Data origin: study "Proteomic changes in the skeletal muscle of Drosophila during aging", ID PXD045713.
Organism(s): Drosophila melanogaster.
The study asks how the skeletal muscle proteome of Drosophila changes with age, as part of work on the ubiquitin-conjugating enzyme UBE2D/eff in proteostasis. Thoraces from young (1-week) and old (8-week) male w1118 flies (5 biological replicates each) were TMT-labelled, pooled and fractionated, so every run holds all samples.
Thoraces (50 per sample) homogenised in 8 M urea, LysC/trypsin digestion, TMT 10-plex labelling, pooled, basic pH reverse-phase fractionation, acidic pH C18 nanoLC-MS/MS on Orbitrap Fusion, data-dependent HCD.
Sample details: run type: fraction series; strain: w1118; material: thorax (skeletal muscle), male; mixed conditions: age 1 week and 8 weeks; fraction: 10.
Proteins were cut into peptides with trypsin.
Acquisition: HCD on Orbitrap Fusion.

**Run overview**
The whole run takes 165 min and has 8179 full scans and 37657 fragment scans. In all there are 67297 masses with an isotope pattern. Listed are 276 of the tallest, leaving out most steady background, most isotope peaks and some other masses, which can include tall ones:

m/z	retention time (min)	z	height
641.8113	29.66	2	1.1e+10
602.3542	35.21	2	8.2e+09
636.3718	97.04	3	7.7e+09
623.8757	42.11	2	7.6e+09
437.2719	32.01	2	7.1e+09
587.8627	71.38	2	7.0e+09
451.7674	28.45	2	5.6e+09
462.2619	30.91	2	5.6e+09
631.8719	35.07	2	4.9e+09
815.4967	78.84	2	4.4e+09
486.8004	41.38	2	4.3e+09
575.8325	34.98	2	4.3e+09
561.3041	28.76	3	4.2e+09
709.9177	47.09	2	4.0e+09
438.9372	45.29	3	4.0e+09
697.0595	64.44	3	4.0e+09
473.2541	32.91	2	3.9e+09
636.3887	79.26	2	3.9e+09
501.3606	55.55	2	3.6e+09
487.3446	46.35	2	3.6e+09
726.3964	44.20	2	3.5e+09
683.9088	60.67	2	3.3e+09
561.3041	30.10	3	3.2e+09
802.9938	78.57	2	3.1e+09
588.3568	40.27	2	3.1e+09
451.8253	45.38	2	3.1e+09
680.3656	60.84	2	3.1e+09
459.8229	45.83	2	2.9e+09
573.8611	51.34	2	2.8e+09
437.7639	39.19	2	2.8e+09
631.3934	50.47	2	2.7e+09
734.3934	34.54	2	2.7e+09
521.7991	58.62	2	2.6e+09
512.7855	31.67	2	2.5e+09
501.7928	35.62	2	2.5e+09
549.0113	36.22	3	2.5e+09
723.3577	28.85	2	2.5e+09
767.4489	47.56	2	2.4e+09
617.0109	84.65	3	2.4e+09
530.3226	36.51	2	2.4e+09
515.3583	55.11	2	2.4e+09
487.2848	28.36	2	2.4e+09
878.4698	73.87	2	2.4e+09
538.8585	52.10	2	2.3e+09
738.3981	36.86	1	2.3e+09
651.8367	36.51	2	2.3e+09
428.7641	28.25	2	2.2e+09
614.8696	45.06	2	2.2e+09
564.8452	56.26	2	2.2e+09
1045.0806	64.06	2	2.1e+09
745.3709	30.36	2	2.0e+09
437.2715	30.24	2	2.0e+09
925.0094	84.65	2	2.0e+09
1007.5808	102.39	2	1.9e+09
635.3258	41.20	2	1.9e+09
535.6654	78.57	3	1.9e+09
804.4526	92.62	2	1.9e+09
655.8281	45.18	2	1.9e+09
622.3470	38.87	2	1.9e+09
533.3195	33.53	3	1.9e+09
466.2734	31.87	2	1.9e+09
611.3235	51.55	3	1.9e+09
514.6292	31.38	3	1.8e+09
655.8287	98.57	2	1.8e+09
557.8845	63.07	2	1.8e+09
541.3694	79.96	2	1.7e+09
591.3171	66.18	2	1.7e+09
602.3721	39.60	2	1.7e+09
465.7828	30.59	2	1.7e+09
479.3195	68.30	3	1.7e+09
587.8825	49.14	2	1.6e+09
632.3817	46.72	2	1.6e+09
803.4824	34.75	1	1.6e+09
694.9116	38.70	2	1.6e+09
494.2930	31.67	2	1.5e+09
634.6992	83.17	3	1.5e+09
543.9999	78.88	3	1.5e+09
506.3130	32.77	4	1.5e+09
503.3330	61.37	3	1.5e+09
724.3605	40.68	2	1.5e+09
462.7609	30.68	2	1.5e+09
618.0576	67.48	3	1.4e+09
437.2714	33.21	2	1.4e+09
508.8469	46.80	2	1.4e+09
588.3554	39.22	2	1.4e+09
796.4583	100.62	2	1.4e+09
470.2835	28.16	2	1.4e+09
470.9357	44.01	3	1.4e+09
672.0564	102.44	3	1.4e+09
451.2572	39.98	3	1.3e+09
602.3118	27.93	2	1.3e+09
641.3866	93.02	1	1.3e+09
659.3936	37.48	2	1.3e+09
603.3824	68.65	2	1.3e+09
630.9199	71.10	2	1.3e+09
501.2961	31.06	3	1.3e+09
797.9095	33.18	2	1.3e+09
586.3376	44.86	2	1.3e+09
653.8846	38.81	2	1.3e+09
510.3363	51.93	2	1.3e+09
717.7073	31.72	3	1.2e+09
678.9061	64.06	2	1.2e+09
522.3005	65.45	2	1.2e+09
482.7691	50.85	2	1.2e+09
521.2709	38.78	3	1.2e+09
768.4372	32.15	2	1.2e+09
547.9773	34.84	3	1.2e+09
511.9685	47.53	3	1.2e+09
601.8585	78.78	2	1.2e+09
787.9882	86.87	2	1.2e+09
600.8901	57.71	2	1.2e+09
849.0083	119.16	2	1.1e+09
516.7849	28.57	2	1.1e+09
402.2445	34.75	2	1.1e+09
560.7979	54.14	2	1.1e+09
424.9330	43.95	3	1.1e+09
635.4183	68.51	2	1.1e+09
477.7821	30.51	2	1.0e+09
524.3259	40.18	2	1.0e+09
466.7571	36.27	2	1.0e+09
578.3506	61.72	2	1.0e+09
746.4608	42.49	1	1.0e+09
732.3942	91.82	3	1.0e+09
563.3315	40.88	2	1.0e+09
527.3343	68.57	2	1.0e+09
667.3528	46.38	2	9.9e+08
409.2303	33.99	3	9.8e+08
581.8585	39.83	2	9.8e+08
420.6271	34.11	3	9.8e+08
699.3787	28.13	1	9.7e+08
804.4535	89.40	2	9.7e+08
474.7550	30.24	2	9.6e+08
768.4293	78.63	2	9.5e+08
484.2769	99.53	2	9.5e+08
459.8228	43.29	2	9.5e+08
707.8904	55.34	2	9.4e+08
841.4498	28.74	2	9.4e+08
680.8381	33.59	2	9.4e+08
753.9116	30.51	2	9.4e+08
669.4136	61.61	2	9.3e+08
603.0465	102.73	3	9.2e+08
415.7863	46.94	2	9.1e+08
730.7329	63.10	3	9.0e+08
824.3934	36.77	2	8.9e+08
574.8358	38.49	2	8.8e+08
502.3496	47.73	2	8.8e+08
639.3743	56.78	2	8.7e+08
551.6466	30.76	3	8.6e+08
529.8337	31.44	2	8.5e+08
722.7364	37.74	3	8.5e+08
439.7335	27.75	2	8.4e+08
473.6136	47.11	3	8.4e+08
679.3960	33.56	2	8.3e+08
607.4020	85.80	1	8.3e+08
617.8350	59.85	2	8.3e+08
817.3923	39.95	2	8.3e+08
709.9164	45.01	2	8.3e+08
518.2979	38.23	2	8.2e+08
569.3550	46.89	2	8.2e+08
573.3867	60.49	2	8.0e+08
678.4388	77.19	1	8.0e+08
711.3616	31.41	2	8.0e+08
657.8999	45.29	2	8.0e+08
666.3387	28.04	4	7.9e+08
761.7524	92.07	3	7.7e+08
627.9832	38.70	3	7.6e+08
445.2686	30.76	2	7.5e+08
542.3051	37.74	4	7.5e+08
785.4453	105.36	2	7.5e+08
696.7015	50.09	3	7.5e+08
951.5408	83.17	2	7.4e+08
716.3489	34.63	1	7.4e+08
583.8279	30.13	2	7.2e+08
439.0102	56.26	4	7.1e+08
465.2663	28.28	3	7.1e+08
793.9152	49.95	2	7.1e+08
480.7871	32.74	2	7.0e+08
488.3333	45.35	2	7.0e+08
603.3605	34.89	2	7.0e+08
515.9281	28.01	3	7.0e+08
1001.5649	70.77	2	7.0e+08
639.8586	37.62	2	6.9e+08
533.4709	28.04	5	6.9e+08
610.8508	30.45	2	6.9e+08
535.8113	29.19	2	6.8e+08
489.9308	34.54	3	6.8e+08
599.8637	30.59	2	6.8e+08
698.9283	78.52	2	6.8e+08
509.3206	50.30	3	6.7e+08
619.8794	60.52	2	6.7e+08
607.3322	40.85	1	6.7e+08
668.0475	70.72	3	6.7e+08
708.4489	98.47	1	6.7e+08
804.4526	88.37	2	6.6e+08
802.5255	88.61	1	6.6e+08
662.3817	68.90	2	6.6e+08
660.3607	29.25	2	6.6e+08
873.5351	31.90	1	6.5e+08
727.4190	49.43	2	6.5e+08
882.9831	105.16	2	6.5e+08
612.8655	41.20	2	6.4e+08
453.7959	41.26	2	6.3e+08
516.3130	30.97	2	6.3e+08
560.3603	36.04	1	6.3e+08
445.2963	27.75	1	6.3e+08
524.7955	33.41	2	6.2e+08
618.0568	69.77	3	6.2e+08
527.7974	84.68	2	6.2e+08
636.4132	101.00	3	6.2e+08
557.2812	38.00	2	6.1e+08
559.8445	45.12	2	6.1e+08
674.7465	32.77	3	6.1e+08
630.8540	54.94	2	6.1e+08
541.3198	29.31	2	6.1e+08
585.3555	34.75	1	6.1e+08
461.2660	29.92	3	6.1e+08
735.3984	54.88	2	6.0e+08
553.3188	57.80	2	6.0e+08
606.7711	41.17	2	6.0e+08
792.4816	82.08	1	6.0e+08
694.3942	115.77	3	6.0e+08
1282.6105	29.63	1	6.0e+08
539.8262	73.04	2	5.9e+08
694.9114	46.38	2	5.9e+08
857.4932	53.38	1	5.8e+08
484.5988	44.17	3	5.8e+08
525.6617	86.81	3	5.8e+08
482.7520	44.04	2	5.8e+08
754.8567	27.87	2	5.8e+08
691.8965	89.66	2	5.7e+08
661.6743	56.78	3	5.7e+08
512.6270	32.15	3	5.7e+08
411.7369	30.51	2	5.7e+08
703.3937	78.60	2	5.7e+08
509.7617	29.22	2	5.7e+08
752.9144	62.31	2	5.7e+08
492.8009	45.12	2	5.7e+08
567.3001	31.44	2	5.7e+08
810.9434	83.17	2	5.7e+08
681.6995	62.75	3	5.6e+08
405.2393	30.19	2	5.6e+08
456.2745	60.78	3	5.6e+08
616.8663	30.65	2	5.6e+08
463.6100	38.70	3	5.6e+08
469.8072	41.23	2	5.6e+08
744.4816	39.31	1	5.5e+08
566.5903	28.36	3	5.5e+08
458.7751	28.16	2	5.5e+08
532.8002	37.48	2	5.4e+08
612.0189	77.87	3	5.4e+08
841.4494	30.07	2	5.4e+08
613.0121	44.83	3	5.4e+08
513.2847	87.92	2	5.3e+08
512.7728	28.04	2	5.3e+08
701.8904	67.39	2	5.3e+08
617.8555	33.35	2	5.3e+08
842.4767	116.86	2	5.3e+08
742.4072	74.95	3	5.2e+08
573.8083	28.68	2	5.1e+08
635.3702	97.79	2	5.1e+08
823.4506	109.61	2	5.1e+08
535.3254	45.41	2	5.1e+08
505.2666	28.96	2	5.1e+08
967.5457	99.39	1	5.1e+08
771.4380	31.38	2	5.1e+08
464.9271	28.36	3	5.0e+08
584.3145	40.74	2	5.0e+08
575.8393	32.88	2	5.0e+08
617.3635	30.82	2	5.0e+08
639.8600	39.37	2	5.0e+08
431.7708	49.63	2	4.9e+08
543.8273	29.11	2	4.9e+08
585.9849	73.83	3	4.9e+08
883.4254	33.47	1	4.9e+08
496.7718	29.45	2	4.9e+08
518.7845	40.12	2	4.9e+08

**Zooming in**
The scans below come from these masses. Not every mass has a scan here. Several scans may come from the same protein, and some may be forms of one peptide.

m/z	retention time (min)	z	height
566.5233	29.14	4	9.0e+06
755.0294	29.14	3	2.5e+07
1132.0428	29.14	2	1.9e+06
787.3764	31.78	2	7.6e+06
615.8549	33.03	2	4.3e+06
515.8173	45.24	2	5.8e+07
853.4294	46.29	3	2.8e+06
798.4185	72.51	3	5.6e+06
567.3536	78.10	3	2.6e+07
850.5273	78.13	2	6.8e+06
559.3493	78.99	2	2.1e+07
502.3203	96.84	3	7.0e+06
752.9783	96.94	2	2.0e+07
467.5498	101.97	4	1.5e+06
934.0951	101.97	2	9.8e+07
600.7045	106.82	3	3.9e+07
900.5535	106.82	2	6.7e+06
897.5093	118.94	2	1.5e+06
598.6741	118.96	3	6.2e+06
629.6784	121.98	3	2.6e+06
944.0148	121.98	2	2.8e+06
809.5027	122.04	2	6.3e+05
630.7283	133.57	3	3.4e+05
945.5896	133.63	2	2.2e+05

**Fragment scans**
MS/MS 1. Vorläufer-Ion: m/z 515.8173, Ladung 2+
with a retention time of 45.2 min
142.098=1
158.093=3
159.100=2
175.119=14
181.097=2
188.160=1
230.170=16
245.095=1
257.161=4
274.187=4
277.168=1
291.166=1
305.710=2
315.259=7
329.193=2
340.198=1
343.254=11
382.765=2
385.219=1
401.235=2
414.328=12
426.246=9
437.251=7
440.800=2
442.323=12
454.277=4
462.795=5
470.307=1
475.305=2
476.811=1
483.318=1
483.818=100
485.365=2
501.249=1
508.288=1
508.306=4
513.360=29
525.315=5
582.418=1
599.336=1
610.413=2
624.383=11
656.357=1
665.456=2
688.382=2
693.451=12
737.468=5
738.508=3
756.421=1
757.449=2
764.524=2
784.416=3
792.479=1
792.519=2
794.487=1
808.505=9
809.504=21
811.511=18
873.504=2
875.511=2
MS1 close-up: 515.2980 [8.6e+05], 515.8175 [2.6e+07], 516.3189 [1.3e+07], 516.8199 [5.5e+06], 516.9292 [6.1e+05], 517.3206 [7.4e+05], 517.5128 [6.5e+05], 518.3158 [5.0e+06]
Assignment: [+229.1629]-LVAPM[+15.9949]VR
Estimated confidence: confident, 99%
Peak labels: 175.119 [y1], 274.187 [y2], 688.382 [y6], 343.254 [b1], 442.323 [b2], 513.360 [b3], 610.413 [b4], 757.449 [b5], 158.093 [y1-NH3], 257.161 [y2-NH3], 454.277 [y4-CH4SO], 501.249 [y4-NH3], 525.315 [y5-CH4SO], 624.383 [y6-CH4SO], 693.451 [b5-CH4SO], 792.519 [b6-CH4SO], 315.259 [a1], 414.328 [a2], 485.365 [a3], 582.418 [a4], 483.818 [p-CH4SO^2], 230.170 [cleaved tag]

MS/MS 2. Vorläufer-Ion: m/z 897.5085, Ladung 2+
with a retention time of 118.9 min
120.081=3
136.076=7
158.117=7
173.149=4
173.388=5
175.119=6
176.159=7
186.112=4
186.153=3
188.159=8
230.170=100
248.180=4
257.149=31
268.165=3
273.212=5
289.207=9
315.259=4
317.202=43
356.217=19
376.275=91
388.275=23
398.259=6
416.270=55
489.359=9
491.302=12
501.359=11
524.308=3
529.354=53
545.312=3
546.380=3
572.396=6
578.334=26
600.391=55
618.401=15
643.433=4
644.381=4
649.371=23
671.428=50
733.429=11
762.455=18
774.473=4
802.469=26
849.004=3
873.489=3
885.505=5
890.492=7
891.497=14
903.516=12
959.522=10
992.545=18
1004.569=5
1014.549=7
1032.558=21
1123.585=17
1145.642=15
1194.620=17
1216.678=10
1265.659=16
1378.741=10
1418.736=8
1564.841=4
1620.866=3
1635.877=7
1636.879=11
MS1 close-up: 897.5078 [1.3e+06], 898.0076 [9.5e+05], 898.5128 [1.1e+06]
Assignment: [+229.1629]-SVLAAMTELASDK[+229.1629]
Estimated confidence: confident, 99%
Peak labels: 376.275 [y1], 491.302 [y2], 578.334 [y3], 649.371 [y4], 762.455 [y5], 891.497 [y6], 992.545 [y7], 1123.585 [y8], 1194.620 [y9], 1265.659 [y10], 1378.741 [y11], 317.202 [b1], 416.270 [b2], 529.354 [b3], 600.391 [b4], 671.428 [b5], 802.469 [b6], 903.516 [b7], 1032.558 [b8], 1145.642 [b9], 1216.678 [b10], 1418.736 [b12], 873.489 [y6-H2O], 398.259 [b2-H2O], 885.505 [b7-H2O], 1014.549 [b8-H2O], 289.207 [a1], 388.275 [a2], 501.359 [a3], 572.396 [a4], 643.433 [a5], 774.473 [a6], 1004.569 [a8], 230.170 [cleaved tag]

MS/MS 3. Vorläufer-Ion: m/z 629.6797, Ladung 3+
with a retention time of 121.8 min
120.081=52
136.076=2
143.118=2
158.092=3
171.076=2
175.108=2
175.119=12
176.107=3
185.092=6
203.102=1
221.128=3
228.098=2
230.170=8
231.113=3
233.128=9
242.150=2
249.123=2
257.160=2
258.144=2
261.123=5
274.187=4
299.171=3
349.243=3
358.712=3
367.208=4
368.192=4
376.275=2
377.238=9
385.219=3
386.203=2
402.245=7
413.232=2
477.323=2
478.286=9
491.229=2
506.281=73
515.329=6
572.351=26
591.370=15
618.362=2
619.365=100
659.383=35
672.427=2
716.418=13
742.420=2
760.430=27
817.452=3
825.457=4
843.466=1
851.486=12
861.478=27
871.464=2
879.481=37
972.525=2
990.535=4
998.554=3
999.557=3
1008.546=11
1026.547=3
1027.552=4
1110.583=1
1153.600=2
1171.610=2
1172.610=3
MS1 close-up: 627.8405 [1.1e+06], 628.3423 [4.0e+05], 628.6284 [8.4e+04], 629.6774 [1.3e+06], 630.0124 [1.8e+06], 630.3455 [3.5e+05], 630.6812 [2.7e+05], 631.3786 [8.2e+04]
Assignment: [+229.1629]-FEIPYFTTSGIQVR
Estimated confidence: confident, 99%
Peak labels: 175.119 [y1], 274.187 [y2], 402.245 [y3], 515.329 [y4], 572.351 [y5], 659.383 [y6], 760.430 [y7], 861.478 [y8], 1008.546 [y9], 1171.610 [y10], 377.238 [b1], 506.281 [b2], 619.365 [b3], 716.418 [b4], 879.481 [b5], 1026.547 [b6], 158.092 [y1-NH3], 257.160 [y2-NH3], 385.219 [y3-NH3], 742.420 [y7-H2O], 843.466 [y8-H2O], 990.535 [y9-H2O], 1153.600 [y10-H2O], 349.243 [a1], 478.286 [a2], 591.370 [a3], 851.486 [a5], 998.554 [a6], 175.108 [TT-CO internal], 185.092 [TT-H2O internal], 203.102 [TT internal], 221.128 [FT-CO internal], 231.113 [FT-H2O internal], 233.128 [PY-CO internal], 242.150 [IQ internal], 249.123 [FT internal], 258.144 [SGI internal], 261.123 [PY internal], 299.171 [GIQ internal], 386.203 [SGIQ internal], 120.081 [imm. F], 136.076 [imm. Y], 230.170 [cleaved tag], 999.557 [a6 13C], 1027.552 [b6 13C]

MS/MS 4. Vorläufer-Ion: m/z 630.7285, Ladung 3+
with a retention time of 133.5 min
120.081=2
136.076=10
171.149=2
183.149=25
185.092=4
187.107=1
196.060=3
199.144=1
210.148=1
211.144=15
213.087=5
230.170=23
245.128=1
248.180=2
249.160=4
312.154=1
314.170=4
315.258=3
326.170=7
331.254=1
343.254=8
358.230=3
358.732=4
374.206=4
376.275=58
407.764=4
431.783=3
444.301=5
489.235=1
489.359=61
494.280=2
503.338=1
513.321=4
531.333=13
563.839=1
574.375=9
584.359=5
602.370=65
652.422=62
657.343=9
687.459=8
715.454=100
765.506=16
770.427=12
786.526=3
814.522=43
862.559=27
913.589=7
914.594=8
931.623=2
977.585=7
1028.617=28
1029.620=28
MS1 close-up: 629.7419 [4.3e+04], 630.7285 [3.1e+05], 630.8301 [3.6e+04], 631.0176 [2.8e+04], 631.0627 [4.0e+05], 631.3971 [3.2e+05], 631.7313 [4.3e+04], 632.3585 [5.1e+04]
Assignment: [+229.1629]-LTSALVVDPLYLK[+229.1629]
Estimated confidence: confident, 99%
Peak labels: 376.275 [y1], 489.359 [y2], 652.422 [y3], 765.506 [y4], 862.559 [y5], 431.783 [y5^2], 977.585 [y6], 343.254 [b1], 444.301 [b2], 531.333 [b3], 602.370 [b4], 715.454 [b5], 814.522 [b6], 913.589 [b7], 1028.617 [b8], 513.321 [b3-H2O], 584.359 [b4-H2O], 315.258 [a1], 503.338 [a3], 574.375 [a4], 687.459 [a5], 786.526 [a6], 171.149 [VV-CO internal], 183.149 [PL-CO internal], 185.092 [DP-CO internal], 199.144 [VV internal], 211.144 [PL internal], 213.087 [DP internal], 312.154 [VDP internal], 314.170 [VVD internal], 326.170 [DPL internal], 374.206 [PLY internal], 489.235 [DPLY internal], 136.076 [imm. Y], 230.170 [cleaved tag], 914.594 [b7 13C], 1029.620 [b8 13C]

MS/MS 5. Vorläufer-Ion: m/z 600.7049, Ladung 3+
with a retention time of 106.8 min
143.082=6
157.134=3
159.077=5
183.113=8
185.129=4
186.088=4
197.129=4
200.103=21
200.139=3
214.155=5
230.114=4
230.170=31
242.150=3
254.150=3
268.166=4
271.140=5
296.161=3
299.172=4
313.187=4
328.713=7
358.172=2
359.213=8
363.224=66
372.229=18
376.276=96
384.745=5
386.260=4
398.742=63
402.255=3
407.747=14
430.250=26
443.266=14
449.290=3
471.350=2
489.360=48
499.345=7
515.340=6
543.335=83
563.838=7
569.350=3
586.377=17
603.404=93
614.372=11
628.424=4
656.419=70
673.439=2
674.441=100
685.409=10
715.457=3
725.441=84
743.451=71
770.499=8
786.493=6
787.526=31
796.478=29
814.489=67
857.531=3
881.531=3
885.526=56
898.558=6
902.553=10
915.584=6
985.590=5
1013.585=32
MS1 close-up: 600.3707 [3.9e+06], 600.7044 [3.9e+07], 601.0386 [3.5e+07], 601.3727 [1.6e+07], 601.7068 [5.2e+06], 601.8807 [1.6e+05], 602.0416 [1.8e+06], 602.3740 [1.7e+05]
Assignment: [+229.1629]-EALLSAAQLANLK[+229.1629]
Estimated confidence: confident, 99%
Peak labels: 376.276 [y1], 489.360 [y2], 603.404 [y3], 674.441 [y4], 787.526 [y5], 915.584 [y6], 359.213 [b1], 430.250 [b2], 543.335 [b3], 656.419 [b4], 743.451 [b5], 814.489 [b6], 885.526 [b7], 1013.585 [b8], 471.350 [y2-H2O], 586.377 [y3-NH3], 770.499 [y5-NH3], 898.558 [y6-NH3], 563.838 [y9-H2O^2], 725.441 [b5-H2O], 796.478 [b6-H2O], 402.255 [a2], 515.340 [a3], 628.424 [a4], 715.457 [a5], 786.493 [a6], 857.531 [a7], 985.590 [a8], 143.082 [AA internal], 157.134 [AL-CO internal], 159.077 [SA internal], 185.129 [AL internal], 186.088 [AN internal], 200.103 [AQ internal], 214.155 [QL-CO internal], 230.114 [SAA internal], 242.150 [QL internal], 271.140 [AAQ internal], 299.172 [LAN internal], 313.187 [AQL internal], 358.172 [SAAQ internal], 230.170 [cleaved tag]

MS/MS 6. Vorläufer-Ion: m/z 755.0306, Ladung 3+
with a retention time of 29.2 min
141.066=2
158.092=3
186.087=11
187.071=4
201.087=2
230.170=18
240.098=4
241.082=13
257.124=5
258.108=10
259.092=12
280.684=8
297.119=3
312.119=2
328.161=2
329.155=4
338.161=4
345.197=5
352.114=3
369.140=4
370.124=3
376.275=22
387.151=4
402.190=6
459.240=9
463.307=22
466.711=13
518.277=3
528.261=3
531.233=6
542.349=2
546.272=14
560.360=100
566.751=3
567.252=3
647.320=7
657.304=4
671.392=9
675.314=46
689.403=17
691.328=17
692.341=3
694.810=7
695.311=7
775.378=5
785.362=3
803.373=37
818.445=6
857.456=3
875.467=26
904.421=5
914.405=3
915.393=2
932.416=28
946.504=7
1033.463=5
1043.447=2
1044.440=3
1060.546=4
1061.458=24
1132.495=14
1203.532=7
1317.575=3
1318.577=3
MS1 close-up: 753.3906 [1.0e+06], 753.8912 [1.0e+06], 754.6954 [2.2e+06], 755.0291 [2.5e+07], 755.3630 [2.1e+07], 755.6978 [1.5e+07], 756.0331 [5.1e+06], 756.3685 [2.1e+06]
Assignment: [+229.1629]-DNSEQEEAANAGEEPSK[+229.1629]
Estimated confidence: confident, 99%
Peak labels: 376.275 [y1], 463.307 [y2], 560.360 [y3], 280.684 [y3^2], 689.403 [y4], 818.445 [y5], 875.467 [y6], 946.504 [y7], 1060.546 [y8], 345.197 [b1], 459.240 [b2], 546.272 [b3], 675.314 [b4], 803.373 [b5], 932.416 [b6], 1061.458 [b7], 1132.495 [b8], 1203.532 [b9], 1317.575 [b10], 542.349 [y3-H2O], 671.392 [y4-H2O], 857.456 [y6-H2O], 528.261 [b3-H2O], 657.304 [b4-H2O], 785.362 [b5-H2O], 914.405 [b6-H2O], 915.393 [b6-NH3], 1043.447 [b7-H2O], 1044.440 [b7-NH3], 518.277 [a3], 647.320 [a4], 775.378 [a5], 904.421 [a6], 1033.463 [a7], 158.092 [AN-CO internal], 186.087 [AN internal], 187.071 [GE internal], 201.087 [EA internal], 240.098 [EQ-H2O internal], 241.082 [EE-H2O internal], 257.124 [AAN internal], 258.108 [EQ internal], 259.092 [EE internal], 328.161 [AANA internal], 369.140 [EQE-H2O internal], 387.151 [EQE internal], 230.170 [cleaved tag], 1318.577 [b10 13C]

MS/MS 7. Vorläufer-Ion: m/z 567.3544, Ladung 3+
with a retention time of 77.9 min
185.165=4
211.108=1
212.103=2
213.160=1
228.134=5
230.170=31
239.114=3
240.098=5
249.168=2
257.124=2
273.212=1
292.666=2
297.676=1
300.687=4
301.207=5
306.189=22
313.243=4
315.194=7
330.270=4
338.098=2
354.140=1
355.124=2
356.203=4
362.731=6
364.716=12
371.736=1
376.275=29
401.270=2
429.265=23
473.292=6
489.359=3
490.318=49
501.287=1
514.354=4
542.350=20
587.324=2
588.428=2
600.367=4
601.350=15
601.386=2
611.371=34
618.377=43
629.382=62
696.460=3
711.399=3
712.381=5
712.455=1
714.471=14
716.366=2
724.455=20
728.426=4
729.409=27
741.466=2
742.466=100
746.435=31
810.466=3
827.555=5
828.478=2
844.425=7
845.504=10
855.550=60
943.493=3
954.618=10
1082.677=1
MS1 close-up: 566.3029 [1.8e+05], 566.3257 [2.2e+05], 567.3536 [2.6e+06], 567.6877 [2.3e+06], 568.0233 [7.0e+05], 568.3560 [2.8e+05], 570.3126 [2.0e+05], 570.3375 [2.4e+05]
Assignment: [+229.1629]-AQISLLVQQNK[+229.1629]
Estimated confidence: confident, 99%
Peak labels: 376.275 [y1], 490.318 [y2], 618.377 [y3], 746.435 [y4], 845.504 [y5], 301.207 [b1], 429.265 [b2], 542.350 [b3], 629.382 [b4], 742.466 [b5], 855.550 [b6], 954.618 [b7], 1082.677 [b8], 473.292 [y2-NH3], 600.367 [y3-H2O], 601.350 [y3-NH3], 728.426 [y4-H2O], 729.409 [y4-NH3], 828.478 [y5-NH3], 611.371 [b4-H2O], 724.455 [b5-H2O], 273.212 [a1], 401.270 [a2], 514.354 [a3], 601.386 [a4], 714.471 [a5], 827.555 [a6], 185.165 [LV-CO internal], 213.160 [LV internal], 228.134 [VQ internal], 257.124 [QQ internal], 230.170 [cleaved tag]

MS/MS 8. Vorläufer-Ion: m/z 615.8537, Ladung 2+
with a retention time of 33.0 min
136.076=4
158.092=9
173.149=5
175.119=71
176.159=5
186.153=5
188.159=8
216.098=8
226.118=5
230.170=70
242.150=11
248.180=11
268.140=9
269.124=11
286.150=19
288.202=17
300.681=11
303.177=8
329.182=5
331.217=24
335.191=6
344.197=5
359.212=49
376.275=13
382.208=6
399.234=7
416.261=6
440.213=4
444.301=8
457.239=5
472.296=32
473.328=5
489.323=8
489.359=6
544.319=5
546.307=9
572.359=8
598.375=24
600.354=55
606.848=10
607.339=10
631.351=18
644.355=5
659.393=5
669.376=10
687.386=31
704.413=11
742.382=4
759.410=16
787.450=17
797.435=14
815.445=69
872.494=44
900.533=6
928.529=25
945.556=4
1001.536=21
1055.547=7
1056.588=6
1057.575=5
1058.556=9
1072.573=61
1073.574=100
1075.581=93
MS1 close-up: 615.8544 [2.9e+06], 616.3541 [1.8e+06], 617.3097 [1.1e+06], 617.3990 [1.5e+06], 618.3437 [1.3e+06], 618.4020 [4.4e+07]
Assignment: [+229.1629]-ELQSQLQR
Estimated confidence: confident, 99%
Peak labels: 175.119 [y1], 303.177 [y2], 416.261 [y3], 544.319 [y4], 631.351 [y5], 759.410 [y6], 872.494 [y7], 359.212 [b1], 472.296 [b2], 600.354 [b3], 687.386 [b4], 815.445 [b5], 928.529 [b6], 1056.588 [b7], 158.092 [y1-NH3], 286.150 [y2-NH3], 399.234 [y3-NH3], 742.382 [y6-NH3], 669.376 [b4-H2O], 797.435 [b5-H2O], 331.217 [a1], 444.301 [a2], 572.359 [a3], 659.393 [a4], 787.450 [a5], 900.533 [a6], 606.848 [p-H2O^2], 607.339 [p-NH3^2], 216.098 [QS internal], 242.150 [LQ internal], 329.182 [LQS internal], 457.239 [LQSQ internal], 230.170 [cleaved tag]

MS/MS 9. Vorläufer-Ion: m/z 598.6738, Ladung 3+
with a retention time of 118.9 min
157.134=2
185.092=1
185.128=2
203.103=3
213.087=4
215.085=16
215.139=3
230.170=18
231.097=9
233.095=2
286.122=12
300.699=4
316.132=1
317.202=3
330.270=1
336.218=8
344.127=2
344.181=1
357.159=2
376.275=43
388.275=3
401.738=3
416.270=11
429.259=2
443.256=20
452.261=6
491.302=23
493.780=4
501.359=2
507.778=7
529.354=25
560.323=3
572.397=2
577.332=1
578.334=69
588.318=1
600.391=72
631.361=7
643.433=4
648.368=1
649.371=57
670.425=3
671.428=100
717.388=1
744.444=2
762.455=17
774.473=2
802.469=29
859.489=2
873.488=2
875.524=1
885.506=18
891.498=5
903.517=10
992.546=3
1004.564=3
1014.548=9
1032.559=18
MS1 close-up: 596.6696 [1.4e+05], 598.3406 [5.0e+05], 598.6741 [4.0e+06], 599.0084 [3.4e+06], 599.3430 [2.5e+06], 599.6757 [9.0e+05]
Same neutral mass as scan 2, in a different charge state and at about the same time. Recurring here: scan 2's b8, y1, y2, y3, y4, y5, y6 and y7.
Assignment: [+229.1629]-SVLAAMTELASDK[+229.1629]
Estimated confidence: confident, 99%
Peak labels: 376.275 [y1], 491.302 [y2], 578.334 [y3], 649.371 [y4], 762.455 [y5], 891.498 [y6], 992.546 [y7], 317.202 [b1], 416.270 [b2], 529.354 [b3], 600.391 [b4], 671.428 [b5], 802.469 [b6], 903.517 [b7], 1032.559 [b8], 560.323 [y3-H2O], 631.361 [y4-H2O], 744.444 [y5-H2O], 873.488 [y6-H2O], 885.506 [b7-H2O], 1014.548 [b8-H2O], 388.275 [a2], 501.359 [a3], 572.397 [a4], 643.433 [a5], 774.473 [a6], 875.524 [a7], 1004.564 [a8], 157.134 [LA-CO internal], 185.128 [LA internal], 203.103 [TE-CO internal], 213.087 [TE-H2O internal], 215.085 [MT-H2O internal], 231.097 [TE internal], 233.095 [MT internal], 344.181 [TEL internal], 230.170 [cleaved tag]

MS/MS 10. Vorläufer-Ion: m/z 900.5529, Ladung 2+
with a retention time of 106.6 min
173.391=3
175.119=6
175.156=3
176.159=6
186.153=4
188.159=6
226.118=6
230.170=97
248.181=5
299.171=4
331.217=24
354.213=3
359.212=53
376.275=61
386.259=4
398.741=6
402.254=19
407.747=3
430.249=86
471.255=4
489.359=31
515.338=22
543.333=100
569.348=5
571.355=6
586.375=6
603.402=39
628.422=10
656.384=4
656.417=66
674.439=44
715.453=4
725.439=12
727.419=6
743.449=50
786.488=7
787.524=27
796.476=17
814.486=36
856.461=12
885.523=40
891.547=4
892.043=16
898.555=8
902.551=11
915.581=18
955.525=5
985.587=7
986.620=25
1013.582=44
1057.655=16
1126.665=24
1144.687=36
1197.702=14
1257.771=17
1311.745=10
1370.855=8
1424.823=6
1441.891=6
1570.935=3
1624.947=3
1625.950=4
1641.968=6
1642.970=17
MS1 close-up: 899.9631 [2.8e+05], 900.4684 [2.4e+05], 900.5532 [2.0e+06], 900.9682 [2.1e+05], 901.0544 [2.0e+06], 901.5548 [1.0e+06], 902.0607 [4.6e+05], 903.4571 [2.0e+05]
The same neutral mass as scan 5, in a different charge state and at about the same time. Shared peaks include scan 5's b7, b8, y1, y2, y3, y4, y5 and y6.
Assignment: [+229.1629]-EALLSAAQLANLK[+229.1629]
Estimated confidence: confident, 99%
Peak labels: 376.275 [y1], 489.359 [y2], 603.402 [y3], 674.439 [y4], 787.524 [y5], 915.581 [y6], 986.620 [y7], 1057.655 [y8], 1144.687 [y9], 1257.771 [y10], 1370.855 [y11], 1441.891 [y12], 359.212 [b1], 430.249 [b2], 543.333 [b3], 656.417 [b4], 743.449 [b5], 814.486 [b6], 885.523 [b7], 1013.582 [b8], 1126.665 [b9], 1197.702 [b10], 1311.745 [b11], 1424.823 [b12], 586.375 [y3-NH3], 898.555 [y6-NH3], 725.439 [b5-H2O], 796.476 [b6-H2O], 331.217 [a1], 402.254 [a2], 515.338 [a3], 628.422 [a4], 715.453 [a5], 786.488 [a6], 985.587 [a8], 891.547 [p-H2O^2], 892.043 [p-NH3^2], 299.171 [LAN internal], 230.170 [cleaved tag]

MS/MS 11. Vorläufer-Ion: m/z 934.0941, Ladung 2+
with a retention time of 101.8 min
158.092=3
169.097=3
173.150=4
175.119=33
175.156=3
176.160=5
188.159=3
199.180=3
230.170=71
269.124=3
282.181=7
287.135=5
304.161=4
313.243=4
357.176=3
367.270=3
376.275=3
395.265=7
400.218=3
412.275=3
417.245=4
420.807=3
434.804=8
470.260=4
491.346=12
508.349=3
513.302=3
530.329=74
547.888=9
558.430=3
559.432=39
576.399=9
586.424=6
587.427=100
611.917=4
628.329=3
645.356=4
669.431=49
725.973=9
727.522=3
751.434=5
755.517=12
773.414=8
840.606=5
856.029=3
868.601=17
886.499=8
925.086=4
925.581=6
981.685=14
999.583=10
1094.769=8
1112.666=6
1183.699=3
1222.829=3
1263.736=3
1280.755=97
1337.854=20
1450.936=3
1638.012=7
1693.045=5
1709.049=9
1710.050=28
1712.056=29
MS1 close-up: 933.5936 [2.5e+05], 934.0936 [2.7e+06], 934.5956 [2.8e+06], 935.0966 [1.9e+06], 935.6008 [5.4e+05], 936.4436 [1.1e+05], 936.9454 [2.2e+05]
Assignment: [+229.1629]-K[+229.1629]PAIIIGADLLER
Estimated confidence: confident, 99%
Peak labels: 175.119 [y1], 304.161 [y2], 417.245 [y3], 530.329 [y4], 645.356 [y5], 773.414 [y7], 886.499 [y8], 999.583 [y9], 1112.666 [y10], 1183.699 [y11], 1280.755 [y12], 587.427 [b1], 755.517 [b3], 868.601 [b4], 981.685 [b5], 1094.769 [b6], 547.888 [b6^2], 576.399 [b7^2], 1222.829 [b8], 611.917 [b8^2], 1337.854 [b9], 669.431 [b9^2], 1450.936 [b10], 725.973 [b10^2], 158.092 [y1-NH3], 287.135 [y2-NH3], 400.218 [y3-NH3], 513.302 [y4-NH3], 628.329 [y5-NH3], 1263.736 [y12-NH3], 559.432 [a1], 727.522 [a3], 840.606 [a4], 925.086 [p-H2O^2], 925.581 [p-NH3^2], 169.097 [PA internal], 282.181 [PAI internal], 357.176 [IGAD internal], 395.265 [PAII internal], 508.349 [PAIII internal], 230.170 [cleaved tag]

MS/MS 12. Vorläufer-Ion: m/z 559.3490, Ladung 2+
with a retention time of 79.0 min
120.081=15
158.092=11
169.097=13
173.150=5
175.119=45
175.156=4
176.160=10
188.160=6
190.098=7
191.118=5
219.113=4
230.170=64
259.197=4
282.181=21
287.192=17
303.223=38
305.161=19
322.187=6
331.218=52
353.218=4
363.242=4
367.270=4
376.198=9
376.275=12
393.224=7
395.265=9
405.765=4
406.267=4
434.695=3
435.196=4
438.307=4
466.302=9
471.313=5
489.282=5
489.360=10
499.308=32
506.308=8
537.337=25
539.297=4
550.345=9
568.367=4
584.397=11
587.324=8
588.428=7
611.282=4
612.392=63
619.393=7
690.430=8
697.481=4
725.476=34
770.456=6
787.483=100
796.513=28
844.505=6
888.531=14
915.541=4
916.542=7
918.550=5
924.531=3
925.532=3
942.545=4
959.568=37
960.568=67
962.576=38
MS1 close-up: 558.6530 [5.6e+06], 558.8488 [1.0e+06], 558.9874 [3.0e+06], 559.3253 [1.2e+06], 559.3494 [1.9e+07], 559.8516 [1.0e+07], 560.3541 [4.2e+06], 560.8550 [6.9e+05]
Assignment: [+229.1629]-TPAILAFR
Estimated confidence: confident, 99%
Peak labels: 175.119 [y1], 322.187 [y2], 393.224 [y3], 506.308 [y4], 619.393 [y5], 690.430 [y6], 787.483 [y7], 331.218 [b1], 499.308 [b3], 612.392 [b4], 725.476 [b5], 796.513 [b6], 158.092 [y1-NH3], 305.161 [y2-NH3], 376.198 [y3-NH3], 489.282 [y4-NH3], 770.456 [y7-NH3], 303.223 [a1], 471.313 [a3], 584.397 [a4], 697.481 [a5], 550.345 [p-H2O^2], 169.097 [PA internal], 191.118 [AF-CO internal], 219.113 [AF internal], 282.181 [PAI internal], 395.265 [PAIL internal], 466.302 [PAILA internal], 120.081 [imm. F], 230.170 [cleaved tag]

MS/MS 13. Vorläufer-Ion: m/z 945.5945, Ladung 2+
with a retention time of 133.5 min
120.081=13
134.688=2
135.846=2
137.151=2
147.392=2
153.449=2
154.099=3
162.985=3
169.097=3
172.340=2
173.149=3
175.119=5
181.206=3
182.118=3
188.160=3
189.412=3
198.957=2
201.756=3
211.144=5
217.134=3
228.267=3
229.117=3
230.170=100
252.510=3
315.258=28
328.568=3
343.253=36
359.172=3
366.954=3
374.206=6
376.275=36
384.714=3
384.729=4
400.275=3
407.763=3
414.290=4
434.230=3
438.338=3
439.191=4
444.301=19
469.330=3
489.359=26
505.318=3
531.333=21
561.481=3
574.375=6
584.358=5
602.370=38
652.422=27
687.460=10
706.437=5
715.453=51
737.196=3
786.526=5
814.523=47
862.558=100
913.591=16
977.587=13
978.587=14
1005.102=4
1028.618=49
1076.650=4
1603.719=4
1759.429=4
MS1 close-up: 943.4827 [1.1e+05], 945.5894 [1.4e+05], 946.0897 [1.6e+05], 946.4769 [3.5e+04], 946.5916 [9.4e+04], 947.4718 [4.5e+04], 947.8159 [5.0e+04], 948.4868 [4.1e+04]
Same neutral mass as scan 4, at another charge and at about the same time. Shared peaks include scan 4's b6, b7, b8, y1, y2, y3, y5 and y6.
Assignment: [+229.1629]-LTSALVVDPLYLK[+229.1629]
Estimated confidence: fairly confident, 90%
Peak labels: 376.275 [y1], 489.359 [y2], 652.422 [y3], 862.558 [y5], 977.587 [y6], 1076.650 [y7], 343.253 [b1], 444.301 [b2], 531.333 [b3], 602.370 [b4], 715.453 [b5], 814.523 [b6], 913.591 [b7], 1028.618 [b8], 584.358 [b4-H2O], 315.258 [a1], 574.375 [a4], 687.460 [a5], 786.526 [a6], 211.144 [PL internal], 374.206 [PLY internal], 230.170 [cleaved tag], 978.587 [y6 13C]

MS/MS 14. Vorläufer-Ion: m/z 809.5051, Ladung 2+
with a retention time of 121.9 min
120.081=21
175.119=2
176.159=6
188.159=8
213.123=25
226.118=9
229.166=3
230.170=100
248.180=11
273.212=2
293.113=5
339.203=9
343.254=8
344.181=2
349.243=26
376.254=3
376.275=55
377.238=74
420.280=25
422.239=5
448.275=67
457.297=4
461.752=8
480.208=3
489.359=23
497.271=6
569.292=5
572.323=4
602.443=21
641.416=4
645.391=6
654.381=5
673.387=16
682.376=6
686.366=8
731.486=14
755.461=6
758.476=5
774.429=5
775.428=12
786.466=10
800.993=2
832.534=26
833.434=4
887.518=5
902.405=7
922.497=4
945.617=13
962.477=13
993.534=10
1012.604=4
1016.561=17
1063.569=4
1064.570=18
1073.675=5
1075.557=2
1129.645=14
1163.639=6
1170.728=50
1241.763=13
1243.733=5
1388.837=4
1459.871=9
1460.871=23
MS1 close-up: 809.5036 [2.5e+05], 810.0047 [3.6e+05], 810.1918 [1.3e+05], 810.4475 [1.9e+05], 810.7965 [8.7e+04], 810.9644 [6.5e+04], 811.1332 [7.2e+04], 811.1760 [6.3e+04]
Assignment: [+229.1629]-FAPQLTELLK[+229.1629]
Estimated confidence: confident, 99%
Peak labels: 376.275 [y1], 489.359 [y2], 602.443 [y3], 731.486 [y4], 832.534 [y5], 945.617 [y6], 1073.675 [y7], 1170.728 [y8], 1241.763 [y9], 377.238 [b1], 448.275 [b2], 673.387 [b4], 786.466 [b5], 887.518 [b6], 1016.561 [b7], 1129.645 [b8], 349.243 [a1], 420.280 [a2], 645.391 [a4], 758.476 [a5], 800.993 [p-NH3^2], 226.118 [PQ internal], 339.203 [PQL internal], 344.181 [LTE internal], 569.292 [PQLTE internal], 682.376 [PQLTEL internal], 120.081 [imm. F], 230.170 [cleaved tag]

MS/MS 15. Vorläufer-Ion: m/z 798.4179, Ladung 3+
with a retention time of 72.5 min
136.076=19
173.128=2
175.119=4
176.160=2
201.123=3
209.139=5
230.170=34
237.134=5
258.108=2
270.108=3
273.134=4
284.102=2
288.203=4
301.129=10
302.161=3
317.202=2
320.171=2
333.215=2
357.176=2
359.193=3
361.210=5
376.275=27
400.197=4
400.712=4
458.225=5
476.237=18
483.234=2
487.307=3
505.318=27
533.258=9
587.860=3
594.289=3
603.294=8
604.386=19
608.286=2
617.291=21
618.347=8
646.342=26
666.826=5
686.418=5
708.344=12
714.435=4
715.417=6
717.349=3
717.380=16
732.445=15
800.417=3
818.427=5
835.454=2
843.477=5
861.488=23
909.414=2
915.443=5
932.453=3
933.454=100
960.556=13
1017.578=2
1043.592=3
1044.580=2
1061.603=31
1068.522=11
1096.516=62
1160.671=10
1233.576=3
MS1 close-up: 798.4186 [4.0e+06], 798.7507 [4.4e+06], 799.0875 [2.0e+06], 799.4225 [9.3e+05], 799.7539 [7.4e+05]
Assignment: [+229.1629]-MDGIATDYHVTVEQVEK[+229.1629]
Estimated confidence: confident, 99%
Peak labels: 376.275 [y1], 505.318 [y2], 604.386 [y3], 732.445 [y4], 861.488 [y5], 960.556 [y6], 1061.603 [y7], 1160.671 [y8], 361.210 [b1], 476.237 [b2], 533.258 [b3], 646.342 [b4], 717.380 [b5], 818.427 [b6], 933.454 [b7], 1096.516 [b8], 1233.576 [b9], 617.291 [b9^2], 666.826 [b10^2], 717.349 [b11^2], 487.307 [y2-H2O], 714.435 [y4-H2O], 715.417 [y4-NH3], 843.477 [y5-H2O], 1043.592 [y7-H2O], 1044.580 [y7-NH3], 458.225 [b2-H2O], 800.417 [b6-H2O], 915.443 [b7-H2O], 608.286 [b9-H2O^2], 708.344 [b11-H2O^2], 333.215 [a1], 618.347 [a4], 1068.522 [a8], 173.128 [VT-CO internal], 201.123 [VT internal], 209.139 [HV-CO internal], 237.134 [HV internal], 258.108 [EQ internal], 273.134 [YH-CO internal], 301.129 [YH internal], 357.176 [VEQ internal], 400.197 [YHV internal], 136.076 [imm. Y], 230.170 [cleaved tag]

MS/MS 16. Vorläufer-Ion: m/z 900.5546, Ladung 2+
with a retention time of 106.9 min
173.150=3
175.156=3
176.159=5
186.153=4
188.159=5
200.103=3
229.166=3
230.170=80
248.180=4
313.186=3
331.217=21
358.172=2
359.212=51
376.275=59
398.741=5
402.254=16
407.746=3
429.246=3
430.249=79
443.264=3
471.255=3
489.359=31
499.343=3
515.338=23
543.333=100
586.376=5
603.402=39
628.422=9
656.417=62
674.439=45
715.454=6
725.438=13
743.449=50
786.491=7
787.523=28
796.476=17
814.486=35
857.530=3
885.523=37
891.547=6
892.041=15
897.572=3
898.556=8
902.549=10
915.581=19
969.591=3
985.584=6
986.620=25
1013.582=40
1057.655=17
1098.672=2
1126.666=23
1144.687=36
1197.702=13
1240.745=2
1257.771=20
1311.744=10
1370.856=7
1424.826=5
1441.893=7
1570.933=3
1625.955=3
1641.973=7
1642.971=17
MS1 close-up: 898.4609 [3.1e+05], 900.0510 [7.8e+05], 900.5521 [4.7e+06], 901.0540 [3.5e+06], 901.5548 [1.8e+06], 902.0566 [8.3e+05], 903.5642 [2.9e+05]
The same neutral mass as scan 5, in a different charge state and at about the same time. The peaks in common include that scan's b7, b8, y1, y2, y3, y4, y5 and y6.
Assignment: [+229.1629]-EALLSAAQLANLK[+229.1629]
Estimated confidence: confident, 99%
Peak labels: 376.275 [y1], 489.359 [y2], 603.402 [y3], 674.439 [y4], 787.523 [y5], 915.581 [y6], 986.620 [y7], 1057.655 [y8], 1144.687 [y9], 1257.771 [y10], 1370.856 [y11], 1441.893 [y12], 359.212 [b1], 430.249 [b2], 543.333 [b3], 656.417 [b4], 743.449 [b5], 814.486 [b6], 885.523 [b7], 1013.582 [b8], 1126.666 [b9], 1197.702 [b10], 1311.744 [b11], 1424.826 [b12], 586.376 [y3-NH3], 898.556 [y6-NH3], 969.591 [y7-NH3], 1240.745 [y10-NH3], 725.438 [b5-H2O], 796.476 [b6-H2O], 331.217 [a1], 402.254 [a2], 515.338 [a3], 628.422 [a4], 715.454 [a5], 786.491 [a6], 857.530 [a7], 985.584 [a8], 1098.672 [a9], 891.547 [p-H2O^2], 892.041 [p-NH3^2], 200.103 [AQ internal], 313.186 [AQL internal], 358.172 [SAAQ internal], 230.170 [cleaved tag]

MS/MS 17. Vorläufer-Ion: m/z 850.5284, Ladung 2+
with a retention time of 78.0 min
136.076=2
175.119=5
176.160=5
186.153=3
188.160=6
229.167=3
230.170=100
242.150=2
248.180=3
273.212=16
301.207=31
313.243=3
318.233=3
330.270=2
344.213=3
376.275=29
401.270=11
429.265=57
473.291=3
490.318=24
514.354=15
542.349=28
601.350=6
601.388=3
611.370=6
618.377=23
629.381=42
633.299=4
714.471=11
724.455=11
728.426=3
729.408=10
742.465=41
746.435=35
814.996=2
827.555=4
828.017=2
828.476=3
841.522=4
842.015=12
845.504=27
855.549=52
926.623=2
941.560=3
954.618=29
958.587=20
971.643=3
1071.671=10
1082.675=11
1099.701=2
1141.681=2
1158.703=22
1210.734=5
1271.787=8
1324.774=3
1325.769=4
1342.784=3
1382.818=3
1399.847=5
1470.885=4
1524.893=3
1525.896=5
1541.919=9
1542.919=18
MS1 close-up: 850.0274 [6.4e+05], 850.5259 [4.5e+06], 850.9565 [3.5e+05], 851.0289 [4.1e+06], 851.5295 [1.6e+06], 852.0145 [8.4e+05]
The same neutral mass as scan 7, in a different charge state and at about the same time. Recurring here: scan 7's b6, b7, b8, y1, y2, y3, y4 and y5.
Assignment: [+229.1629]-AQISLLVQQNK[+229.1629]
Estimated confidence: confident, 99%
Peak labels: 376.275 [y1], 490.318 [y2], 618.377 [y3], 746.435 [y4], 845.504 [y5], 958.587 [y6], 1071.671 [y7], 1158.703 [y8], 1271.787 [y9], 1399.847 [y10], 301.207 [b1], 429.265 [b2], 542.349 [b3], 629.381 [b4], 742.465 [b5], 855.549 [b6], 954.618 [b7], 1082.675 [b8], 1210.734 [b9], 1324.774 [b10], 473.291 [y2-NH3], 601.350 [y3-NH3], 728.426 [y4-H2O], 729.408 [y4-NH3], 828.476 [y5-NH3], 941.560 [y6-NH3], 1141.681 [y8-NH3], 1382.818 [y10-NH3], 611.370 [b4-H2O], 724.455 [b5-H2O], 273.212 [a1], 401.270 [a2], 514.354 [a3], 601.388 [a4], 714.471 [a5], 827.555 [a6], 926.623 [a7], 841.522 [p-H2O^2], 842.015 [p-NH3^2], 242.150 [QI internal], 230.170 [cleaved tag], 1325.769 [b10 13C]

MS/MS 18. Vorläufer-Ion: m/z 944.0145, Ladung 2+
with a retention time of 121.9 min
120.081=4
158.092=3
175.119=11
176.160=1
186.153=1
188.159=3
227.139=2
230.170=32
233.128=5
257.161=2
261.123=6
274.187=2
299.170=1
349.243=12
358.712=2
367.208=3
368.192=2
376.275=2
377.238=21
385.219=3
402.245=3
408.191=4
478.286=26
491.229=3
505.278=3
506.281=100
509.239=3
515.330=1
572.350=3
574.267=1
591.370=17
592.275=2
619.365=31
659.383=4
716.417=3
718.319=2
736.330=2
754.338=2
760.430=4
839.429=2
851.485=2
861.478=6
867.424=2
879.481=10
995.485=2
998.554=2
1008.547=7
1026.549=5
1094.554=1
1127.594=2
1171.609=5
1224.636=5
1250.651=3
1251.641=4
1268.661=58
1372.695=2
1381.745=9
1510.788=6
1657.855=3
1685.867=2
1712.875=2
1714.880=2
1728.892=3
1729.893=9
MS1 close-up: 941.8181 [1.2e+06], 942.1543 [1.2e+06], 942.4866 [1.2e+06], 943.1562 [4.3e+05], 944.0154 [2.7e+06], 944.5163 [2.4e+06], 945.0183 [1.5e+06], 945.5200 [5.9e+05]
The same neutral mass as scan 3, at another charge and at about the same time. Shared peaks include that scan's y3, y4, y5, y6, y7, y8, y9 and y10.
Assignment: [+229.1629]-FEIPYFTTSGIQVR
Estimated confidence: confident, 99%
Peak labels: 175.119 [y1], 274.187 [y2], 402.245 [y3], 515.330 [y4], 572.350 [y5], 659.383 [y6], 760.430 [y7], 861.478 [y8], 1008.547 [y9], 1171.609 [y10], 1268.661 [y11], 1381.745 [y12], 1510.788 [y13], 377.238 [b1], 506.281 [b2], 619.365 [b3], 716.417 [b4], 879.481 [b5], 1026.549 [b6], 1127.594 [b7], 1372.695 [b10], 158.092 [y1-NH3], 257.161 [y2-NH3], 385.219 [y3-NH3], 1250.651 [y11-H2O], 1251.641 [y11-NH3], 349.243 [a1], 478.286 [a2], 591.370 [a3], 851.485 [a5], 998.554 [a6], 233.128 [PY-CO internal], 261.123 [PY internal], 299.170 [GIQ internal], 408.191 [PYF internal], 509.239 [PYFT internal], 120.081 [imm. F], 230.170 [cleaved tag]

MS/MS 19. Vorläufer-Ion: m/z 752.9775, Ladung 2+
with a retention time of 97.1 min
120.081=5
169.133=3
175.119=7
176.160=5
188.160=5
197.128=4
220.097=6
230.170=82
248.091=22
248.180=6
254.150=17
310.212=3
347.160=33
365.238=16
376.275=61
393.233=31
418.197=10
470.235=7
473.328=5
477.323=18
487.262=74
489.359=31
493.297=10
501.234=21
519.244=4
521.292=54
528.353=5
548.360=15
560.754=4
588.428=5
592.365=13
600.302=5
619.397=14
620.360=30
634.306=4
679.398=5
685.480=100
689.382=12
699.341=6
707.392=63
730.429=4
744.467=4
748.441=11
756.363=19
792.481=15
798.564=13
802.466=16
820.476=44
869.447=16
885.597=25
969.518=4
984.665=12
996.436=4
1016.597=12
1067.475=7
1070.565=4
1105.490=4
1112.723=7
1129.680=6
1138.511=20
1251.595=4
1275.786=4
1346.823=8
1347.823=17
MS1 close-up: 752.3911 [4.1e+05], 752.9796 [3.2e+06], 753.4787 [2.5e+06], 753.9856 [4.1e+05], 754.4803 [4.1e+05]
Assignment: [+229.1629]-YQVSLPVLK[+229.1629]
Estimated confidence: confident, 99%
Peak labels: 376.275 [y1], 489.359 [y2], 588.428 [y3], 685.480 [y4], 798.564 [y5], 885.597 [y6], 984.665 [y7], 1112.723 [y8], 393.233 [b1], 521.292 [b2], 620.360 [b3], 707.392 [b4], 820.476 [b5], 1016.597 [b7], 1129.680 [b8], 689.382 [b4-H2O], 802.466 [b5-H2O], 365.238 [a1], 493.297 [a2], 592.365 [a3], 679.398 [a4], 792.481 [a5], 744.467 [p-NH3^2], 169.133 [PV-CO internal], 197.128 [PV internal], 310.212 [LPV internal], 230.170 [cleaved tag]

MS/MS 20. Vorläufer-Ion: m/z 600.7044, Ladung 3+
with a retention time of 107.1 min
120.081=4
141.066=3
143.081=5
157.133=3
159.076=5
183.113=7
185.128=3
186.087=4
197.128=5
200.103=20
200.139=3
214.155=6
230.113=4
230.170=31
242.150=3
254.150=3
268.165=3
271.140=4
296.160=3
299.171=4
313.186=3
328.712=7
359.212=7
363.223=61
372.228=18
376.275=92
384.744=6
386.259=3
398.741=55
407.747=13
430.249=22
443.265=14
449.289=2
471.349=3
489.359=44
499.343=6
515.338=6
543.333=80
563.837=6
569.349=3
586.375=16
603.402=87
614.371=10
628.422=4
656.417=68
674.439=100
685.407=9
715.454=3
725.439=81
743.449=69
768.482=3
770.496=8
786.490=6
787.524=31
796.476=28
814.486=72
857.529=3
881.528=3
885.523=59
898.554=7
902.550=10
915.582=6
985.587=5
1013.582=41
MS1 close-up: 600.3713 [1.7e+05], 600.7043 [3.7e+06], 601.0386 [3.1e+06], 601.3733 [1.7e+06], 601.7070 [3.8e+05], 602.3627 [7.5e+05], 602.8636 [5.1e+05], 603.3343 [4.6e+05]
The same neutral mass as scan 10, at another charge and at about the same time. Shared peaks include scan 10's b7, b8, y1, y2, y3, y4, y5 and y6.
Assignment: [+229.1629]-EALLSAAQLANLK[+229.1629]
Estimated confidence: confident, 99%
Peak labels: 376.275 [y1], 489.359 [y2], 603.402 [y3], 674.439 [y4], 787.524 [y5], 915.582 [y6], 359.212 [b1], 430.249 [b2], 543.333 [b3], 656.417 [b4], 743.449 [b5], 814.486 [b6], 885.523 [b7], 1013.582 [b8], 471.349 [y2-H2O], 586.375 [y3-NH3], 770.496 [y5-NH3], 898.554 [y6-NH3], 563.837 [y9-H2O^2], 725.439 [b5-H2O], 796.476 [b6-H2O], 515.338 [a3], 628.422 [a4], 715.454 [a5], 786.490 [a6], 857.529 [a7], 985.587 [a8], 141.066 [SA-H2O internal], 143.081 [AA internal], 157.133 [AL-CO internal], 159.076 [SA internal], 185.128 [AL internal], 186.087 [AN internal], 200.103 [AQ internal], 214.155 [QL-CO internal], 230.113 [SAA internal], 242.150 [QL internal], 271.140 [AAQ internal], 299.171 [LAN internal], 313.186 [AQL internal], 230.170 [cleaved tag]

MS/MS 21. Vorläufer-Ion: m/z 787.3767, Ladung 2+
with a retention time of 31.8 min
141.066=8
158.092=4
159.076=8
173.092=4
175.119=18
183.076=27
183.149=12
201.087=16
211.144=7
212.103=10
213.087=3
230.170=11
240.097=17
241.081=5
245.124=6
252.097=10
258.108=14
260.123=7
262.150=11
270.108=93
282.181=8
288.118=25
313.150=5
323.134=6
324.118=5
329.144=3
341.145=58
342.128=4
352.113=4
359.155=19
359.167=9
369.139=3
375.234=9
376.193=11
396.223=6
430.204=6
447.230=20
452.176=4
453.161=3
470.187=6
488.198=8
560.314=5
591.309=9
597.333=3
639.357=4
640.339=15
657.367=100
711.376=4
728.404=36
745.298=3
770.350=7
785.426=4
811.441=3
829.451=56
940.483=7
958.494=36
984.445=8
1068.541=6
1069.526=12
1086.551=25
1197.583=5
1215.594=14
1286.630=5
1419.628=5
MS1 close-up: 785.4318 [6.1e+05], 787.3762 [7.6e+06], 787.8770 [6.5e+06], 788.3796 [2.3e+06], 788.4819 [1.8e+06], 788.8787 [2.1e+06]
Assignment: [+42.0106]-SASAEQETAPIANSR
Estimated confidence: confident, 99%
Peak labels: 175.119 [y1], 262.150 [y2], 376.193 [y3], 447.230 [y4], 560.314 [y5], 657.367 [y6], 728.404 [y7], 829.451 [y8], 958.494 [y9], 1086.551 [y10], 1215.594 [y11], 1286.630 [y12], 201.087 [b2], 288.118 [b3], 359.155 [b4], 488.198 [b5], 745.298 [b7], 158.092 [y1-NH3], 245.124 [y2-NH3], 359.167 [y3-NH3], 430.204 [y4-NH3], 639.357 [y6-H2O], 640.339 [y6-NH3], 711.376 [y7-NH3], 811.441 [y8-H2O], 940.483 [y9-H2O], 1068.541 [y10-H2O], 1069.526 [y10-NH3], 1197.583 [y11-H2O], 183.076 [b2-H2O], 270.108 [b3-H2O], 341.145 [b4-H2O], 470.187 [b5-H2O], 173.092 [a2], 260.123 [a3], 141.066 [AS-H2O internal], 159.076 [AS internal], 183.149 [PI-CO internal], 211.144 [PI internal], 240.097 [EQ-H2O internal], 258.108 [EQ internal], 282.181 [API internal], 329.144 [AEQ internal], 396.223 [PIAN internal]

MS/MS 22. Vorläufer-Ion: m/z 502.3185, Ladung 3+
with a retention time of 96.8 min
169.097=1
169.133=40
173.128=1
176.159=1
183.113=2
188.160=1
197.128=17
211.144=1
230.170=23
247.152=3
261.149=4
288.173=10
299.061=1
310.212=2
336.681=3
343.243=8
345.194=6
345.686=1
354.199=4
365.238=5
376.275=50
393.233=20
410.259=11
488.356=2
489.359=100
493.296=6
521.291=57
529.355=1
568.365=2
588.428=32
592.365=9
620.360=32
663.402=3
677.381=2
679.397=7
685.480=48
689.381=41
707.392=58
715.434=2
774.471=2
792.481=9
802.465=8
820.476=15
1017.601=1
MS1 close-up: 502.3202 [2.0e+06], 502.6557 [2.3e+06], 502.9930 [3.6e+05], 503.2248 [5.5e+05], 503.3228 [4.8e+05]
Same neutral mass as scan 19, in a different charge state and at about the same time. Shared peaks include scan 19's b2, b3, b4, b5, y1, y2, y3 and y4.
Assignment: [+229.1629]-YQVSLPVLK[+229.1629]
Estimated confidence: fairly confident, 90%
Peak labels: 376.275 [y1], 489.359 [y2], 588.428 [y3], 685.480 [y4], 343.243 [y4^2], 393.233 [b1], 521.291 [b2], 620.360 [b3], 707.392 [b4], 820.476 [b5], 689.381 [b4-H2O], 802.465 [b5-H2O], 365.238 [a1], 493.296 [a2], 592.365 [a3], 679.397 [a4], 792.481 [a5], 169.133 [PV-CO internal], 197.128 [PV internal], 211.144 [LP internal], 310.212 [LPV internal], 230.170 [cleaved tag]

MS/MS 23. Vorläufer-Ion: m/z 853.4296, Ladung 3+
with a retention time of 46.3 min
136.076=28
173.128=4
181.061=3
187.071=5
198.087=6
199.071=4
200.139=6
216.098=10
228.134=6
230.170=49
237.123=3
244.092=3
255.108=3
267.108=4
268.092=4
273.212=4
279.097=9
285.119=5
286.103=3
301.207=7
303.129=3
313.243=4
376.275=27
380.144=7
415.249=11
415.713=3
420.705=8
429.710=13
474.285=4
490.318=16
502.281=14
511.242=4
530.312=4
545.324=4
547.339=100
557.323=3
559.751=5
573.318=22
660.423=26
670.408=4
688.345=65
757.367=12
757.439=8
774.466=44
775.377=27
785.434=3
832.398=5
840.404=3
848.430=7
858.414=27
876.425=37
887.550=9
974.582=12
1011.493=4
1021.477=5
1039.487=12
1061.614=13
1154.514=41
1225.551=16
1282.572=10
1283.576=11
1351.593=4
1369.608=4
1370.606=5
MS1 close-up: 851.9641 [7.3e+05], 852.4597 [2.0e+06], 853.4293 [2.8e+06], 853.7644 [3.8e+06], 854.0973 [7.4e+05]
Assignment: [+229.1629]-ANSADSTYDAGSQSSINIGNK[+229.1629]
Estimated confidence: confident, 99%
Peak labels: 376.275 [y1], 490.318 [y2], 547.339 [y3], 660.423 [y4], 774.466 [y5], 887.550 [y6], 974.582 [y7], 1061.614 [y8], 301.207 [b1], 415.249 [b2], 502.281 [b3], 573.318 [b4], 688.345 [b5], 775.377 [b6], 876.425 [b7], 1039.487 [b8], 1154.514 [b9], 1225.551 [b10], 1282.572 [b11], 1369.608 [b12], 530.312 [y3-NH3], 757.439 [y5-NH3], 757.367 [b6-H2O], 858.414 [b7-H2O], 1021.477 [b8-H2O], 1351.593 [b12-H2O], 273.212 [a1], 474.285 [a3], 545.324 [a4], 848.430 [a7], 1011.493 [a8], 187.071 [AD internal], 198.087 [SQ-H2O internal], 200.139 [IN-CO internal], 216.098 [SQ internal], 228.134 [IN internal], 244.092 [DAG internal], 279.097 [YD internal], 285.119 [SQS-H2O internal], 303.129 [SQS internal], 380.144 [TYD internal], 136.076 [imm. Y], 230.170 [cleaved tag], 1283.576 [b11 13C], 1370.606 [b12 13C]

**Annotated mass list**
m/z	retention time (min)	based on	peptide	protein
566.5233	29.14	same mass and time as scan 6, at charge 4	[+229.1629]-DNSEQEEAANAGEEPSK[+229.1629]	Grp170
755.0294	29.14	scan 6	[+229.1629]-DNSEQEEAANAGEEPSK[+229.1629]	Grp170
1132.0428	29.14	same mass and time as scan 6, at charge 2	[+229.1629]-DNSEQEEAANAGEEPSK[+229.1629]	Grp170
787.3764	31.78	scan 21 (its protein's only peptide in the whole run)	[+42.0106]-SASAEQETAPIANSR	Solute carrier family 12 member 9 (Q9VJ75) (rests on one peptide)
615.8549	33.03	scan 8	[+229.1629]-ELQSQLQR	Nup154
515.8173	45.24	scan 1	[+229.1629]-LVAPM[+15.9949]VR	ND-75
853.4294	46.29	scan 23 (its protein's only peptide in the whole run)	[+229.1629]-ANSADSTYDAGSQSSINIGNK[+229.1629]	yki (rests on one peptide)
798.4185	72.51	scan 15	[+229.1629]-MDGIATDYHVTVEQVEK[+229.1629]	Tig
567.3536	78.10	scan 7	[+229.1629]-AQISLLVQQNK[+229.1629]	Tig
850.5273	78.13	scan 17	[+229.1629]-AQISLLVQQNK[+229.1629]	Tig
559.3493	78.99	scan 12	[+229.1629]-TPAILAFR	Grp170
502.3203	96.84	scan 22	[+229.1629]-YQVSLPVLK[+229.1629]	Tig
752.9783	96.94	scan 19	[+229.1629]-YQVSLPVLK[+229.1629]	Tig
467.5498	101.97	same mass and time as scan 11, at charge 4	[+229.1629]-K[+229.1629]PAIIIGADLLER	ND-75
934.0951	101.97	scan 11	[+229.1629]-K[+229.1629]PAIIIGADLLER	ND-75
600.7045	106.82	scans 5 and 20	[+229.1629]-EALLSAAQLANLK[+229.1629]	Grp170
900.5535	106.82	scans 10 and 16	[+229.1629]-EALLSAAQLANLK[+229.1629]	Grp170
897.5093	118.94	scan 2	[+229.1629]-SVLAAMTELASDK[+229.1629]	Nup154
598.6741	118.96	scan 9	[+229.1629]-SVLAAMTELASDK[+229.1629]	Nup154
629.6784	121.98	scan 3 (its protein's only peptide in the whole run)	[+229.1629]-FEIPYFTTSGIQVR	AP-1mu (rests on one peptide)
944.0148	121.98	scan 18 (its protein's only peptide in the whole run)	[+229.1629]-FEIPYFTTSGIQVR	AP-1mu (rests on one peptide)
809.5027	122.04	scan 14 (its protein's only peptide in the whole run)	[+229.1629]-FAPQLTELLK[+229.1629]	Heatr1 (rests on one peptide)
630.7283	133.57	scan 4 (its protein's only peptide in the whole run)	[+229.1629]-LTSALVVDPLYLK[+229.1629]	Tdc2 (rests on one peptide)
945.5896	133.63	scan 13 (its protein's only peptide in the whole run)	[+229.1629]-LTSALVVDPLYLK[+229.1629]	Tdc2 (rests on one peptide)

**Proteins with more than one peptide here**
- Scans 1 and 11: 2 peptides of NADH-ubiquinone oxidoreductase 75 kDa subunit, mitochondrial (ND-75, Q94511). These scans cover residues 316-322 and 482-494 of its 731 residues.
- Scans 2, 8 and 9: 2 peptides of Nuclear pore complex protein Nup154 (Nup154, Q9V463). These scans cover residues 1134-1146 and 1355-1362 of its 1365 residues.
- Scans 5, 6, 10, 12, 16 and 20: 3 peptides of Hypoxia up-regulated protein 1 (Grp170, O46067). These scans cover residues 55-62, 173-185 and 579-595 of its 923 residues.
- Scans 7, 15, 17, 19 and 22: 3 peptides of Tiggrin (Tig, Q9VMD9). These scans cover residues 362-370, 789-799 and 1475-1491 of its 2188 residues.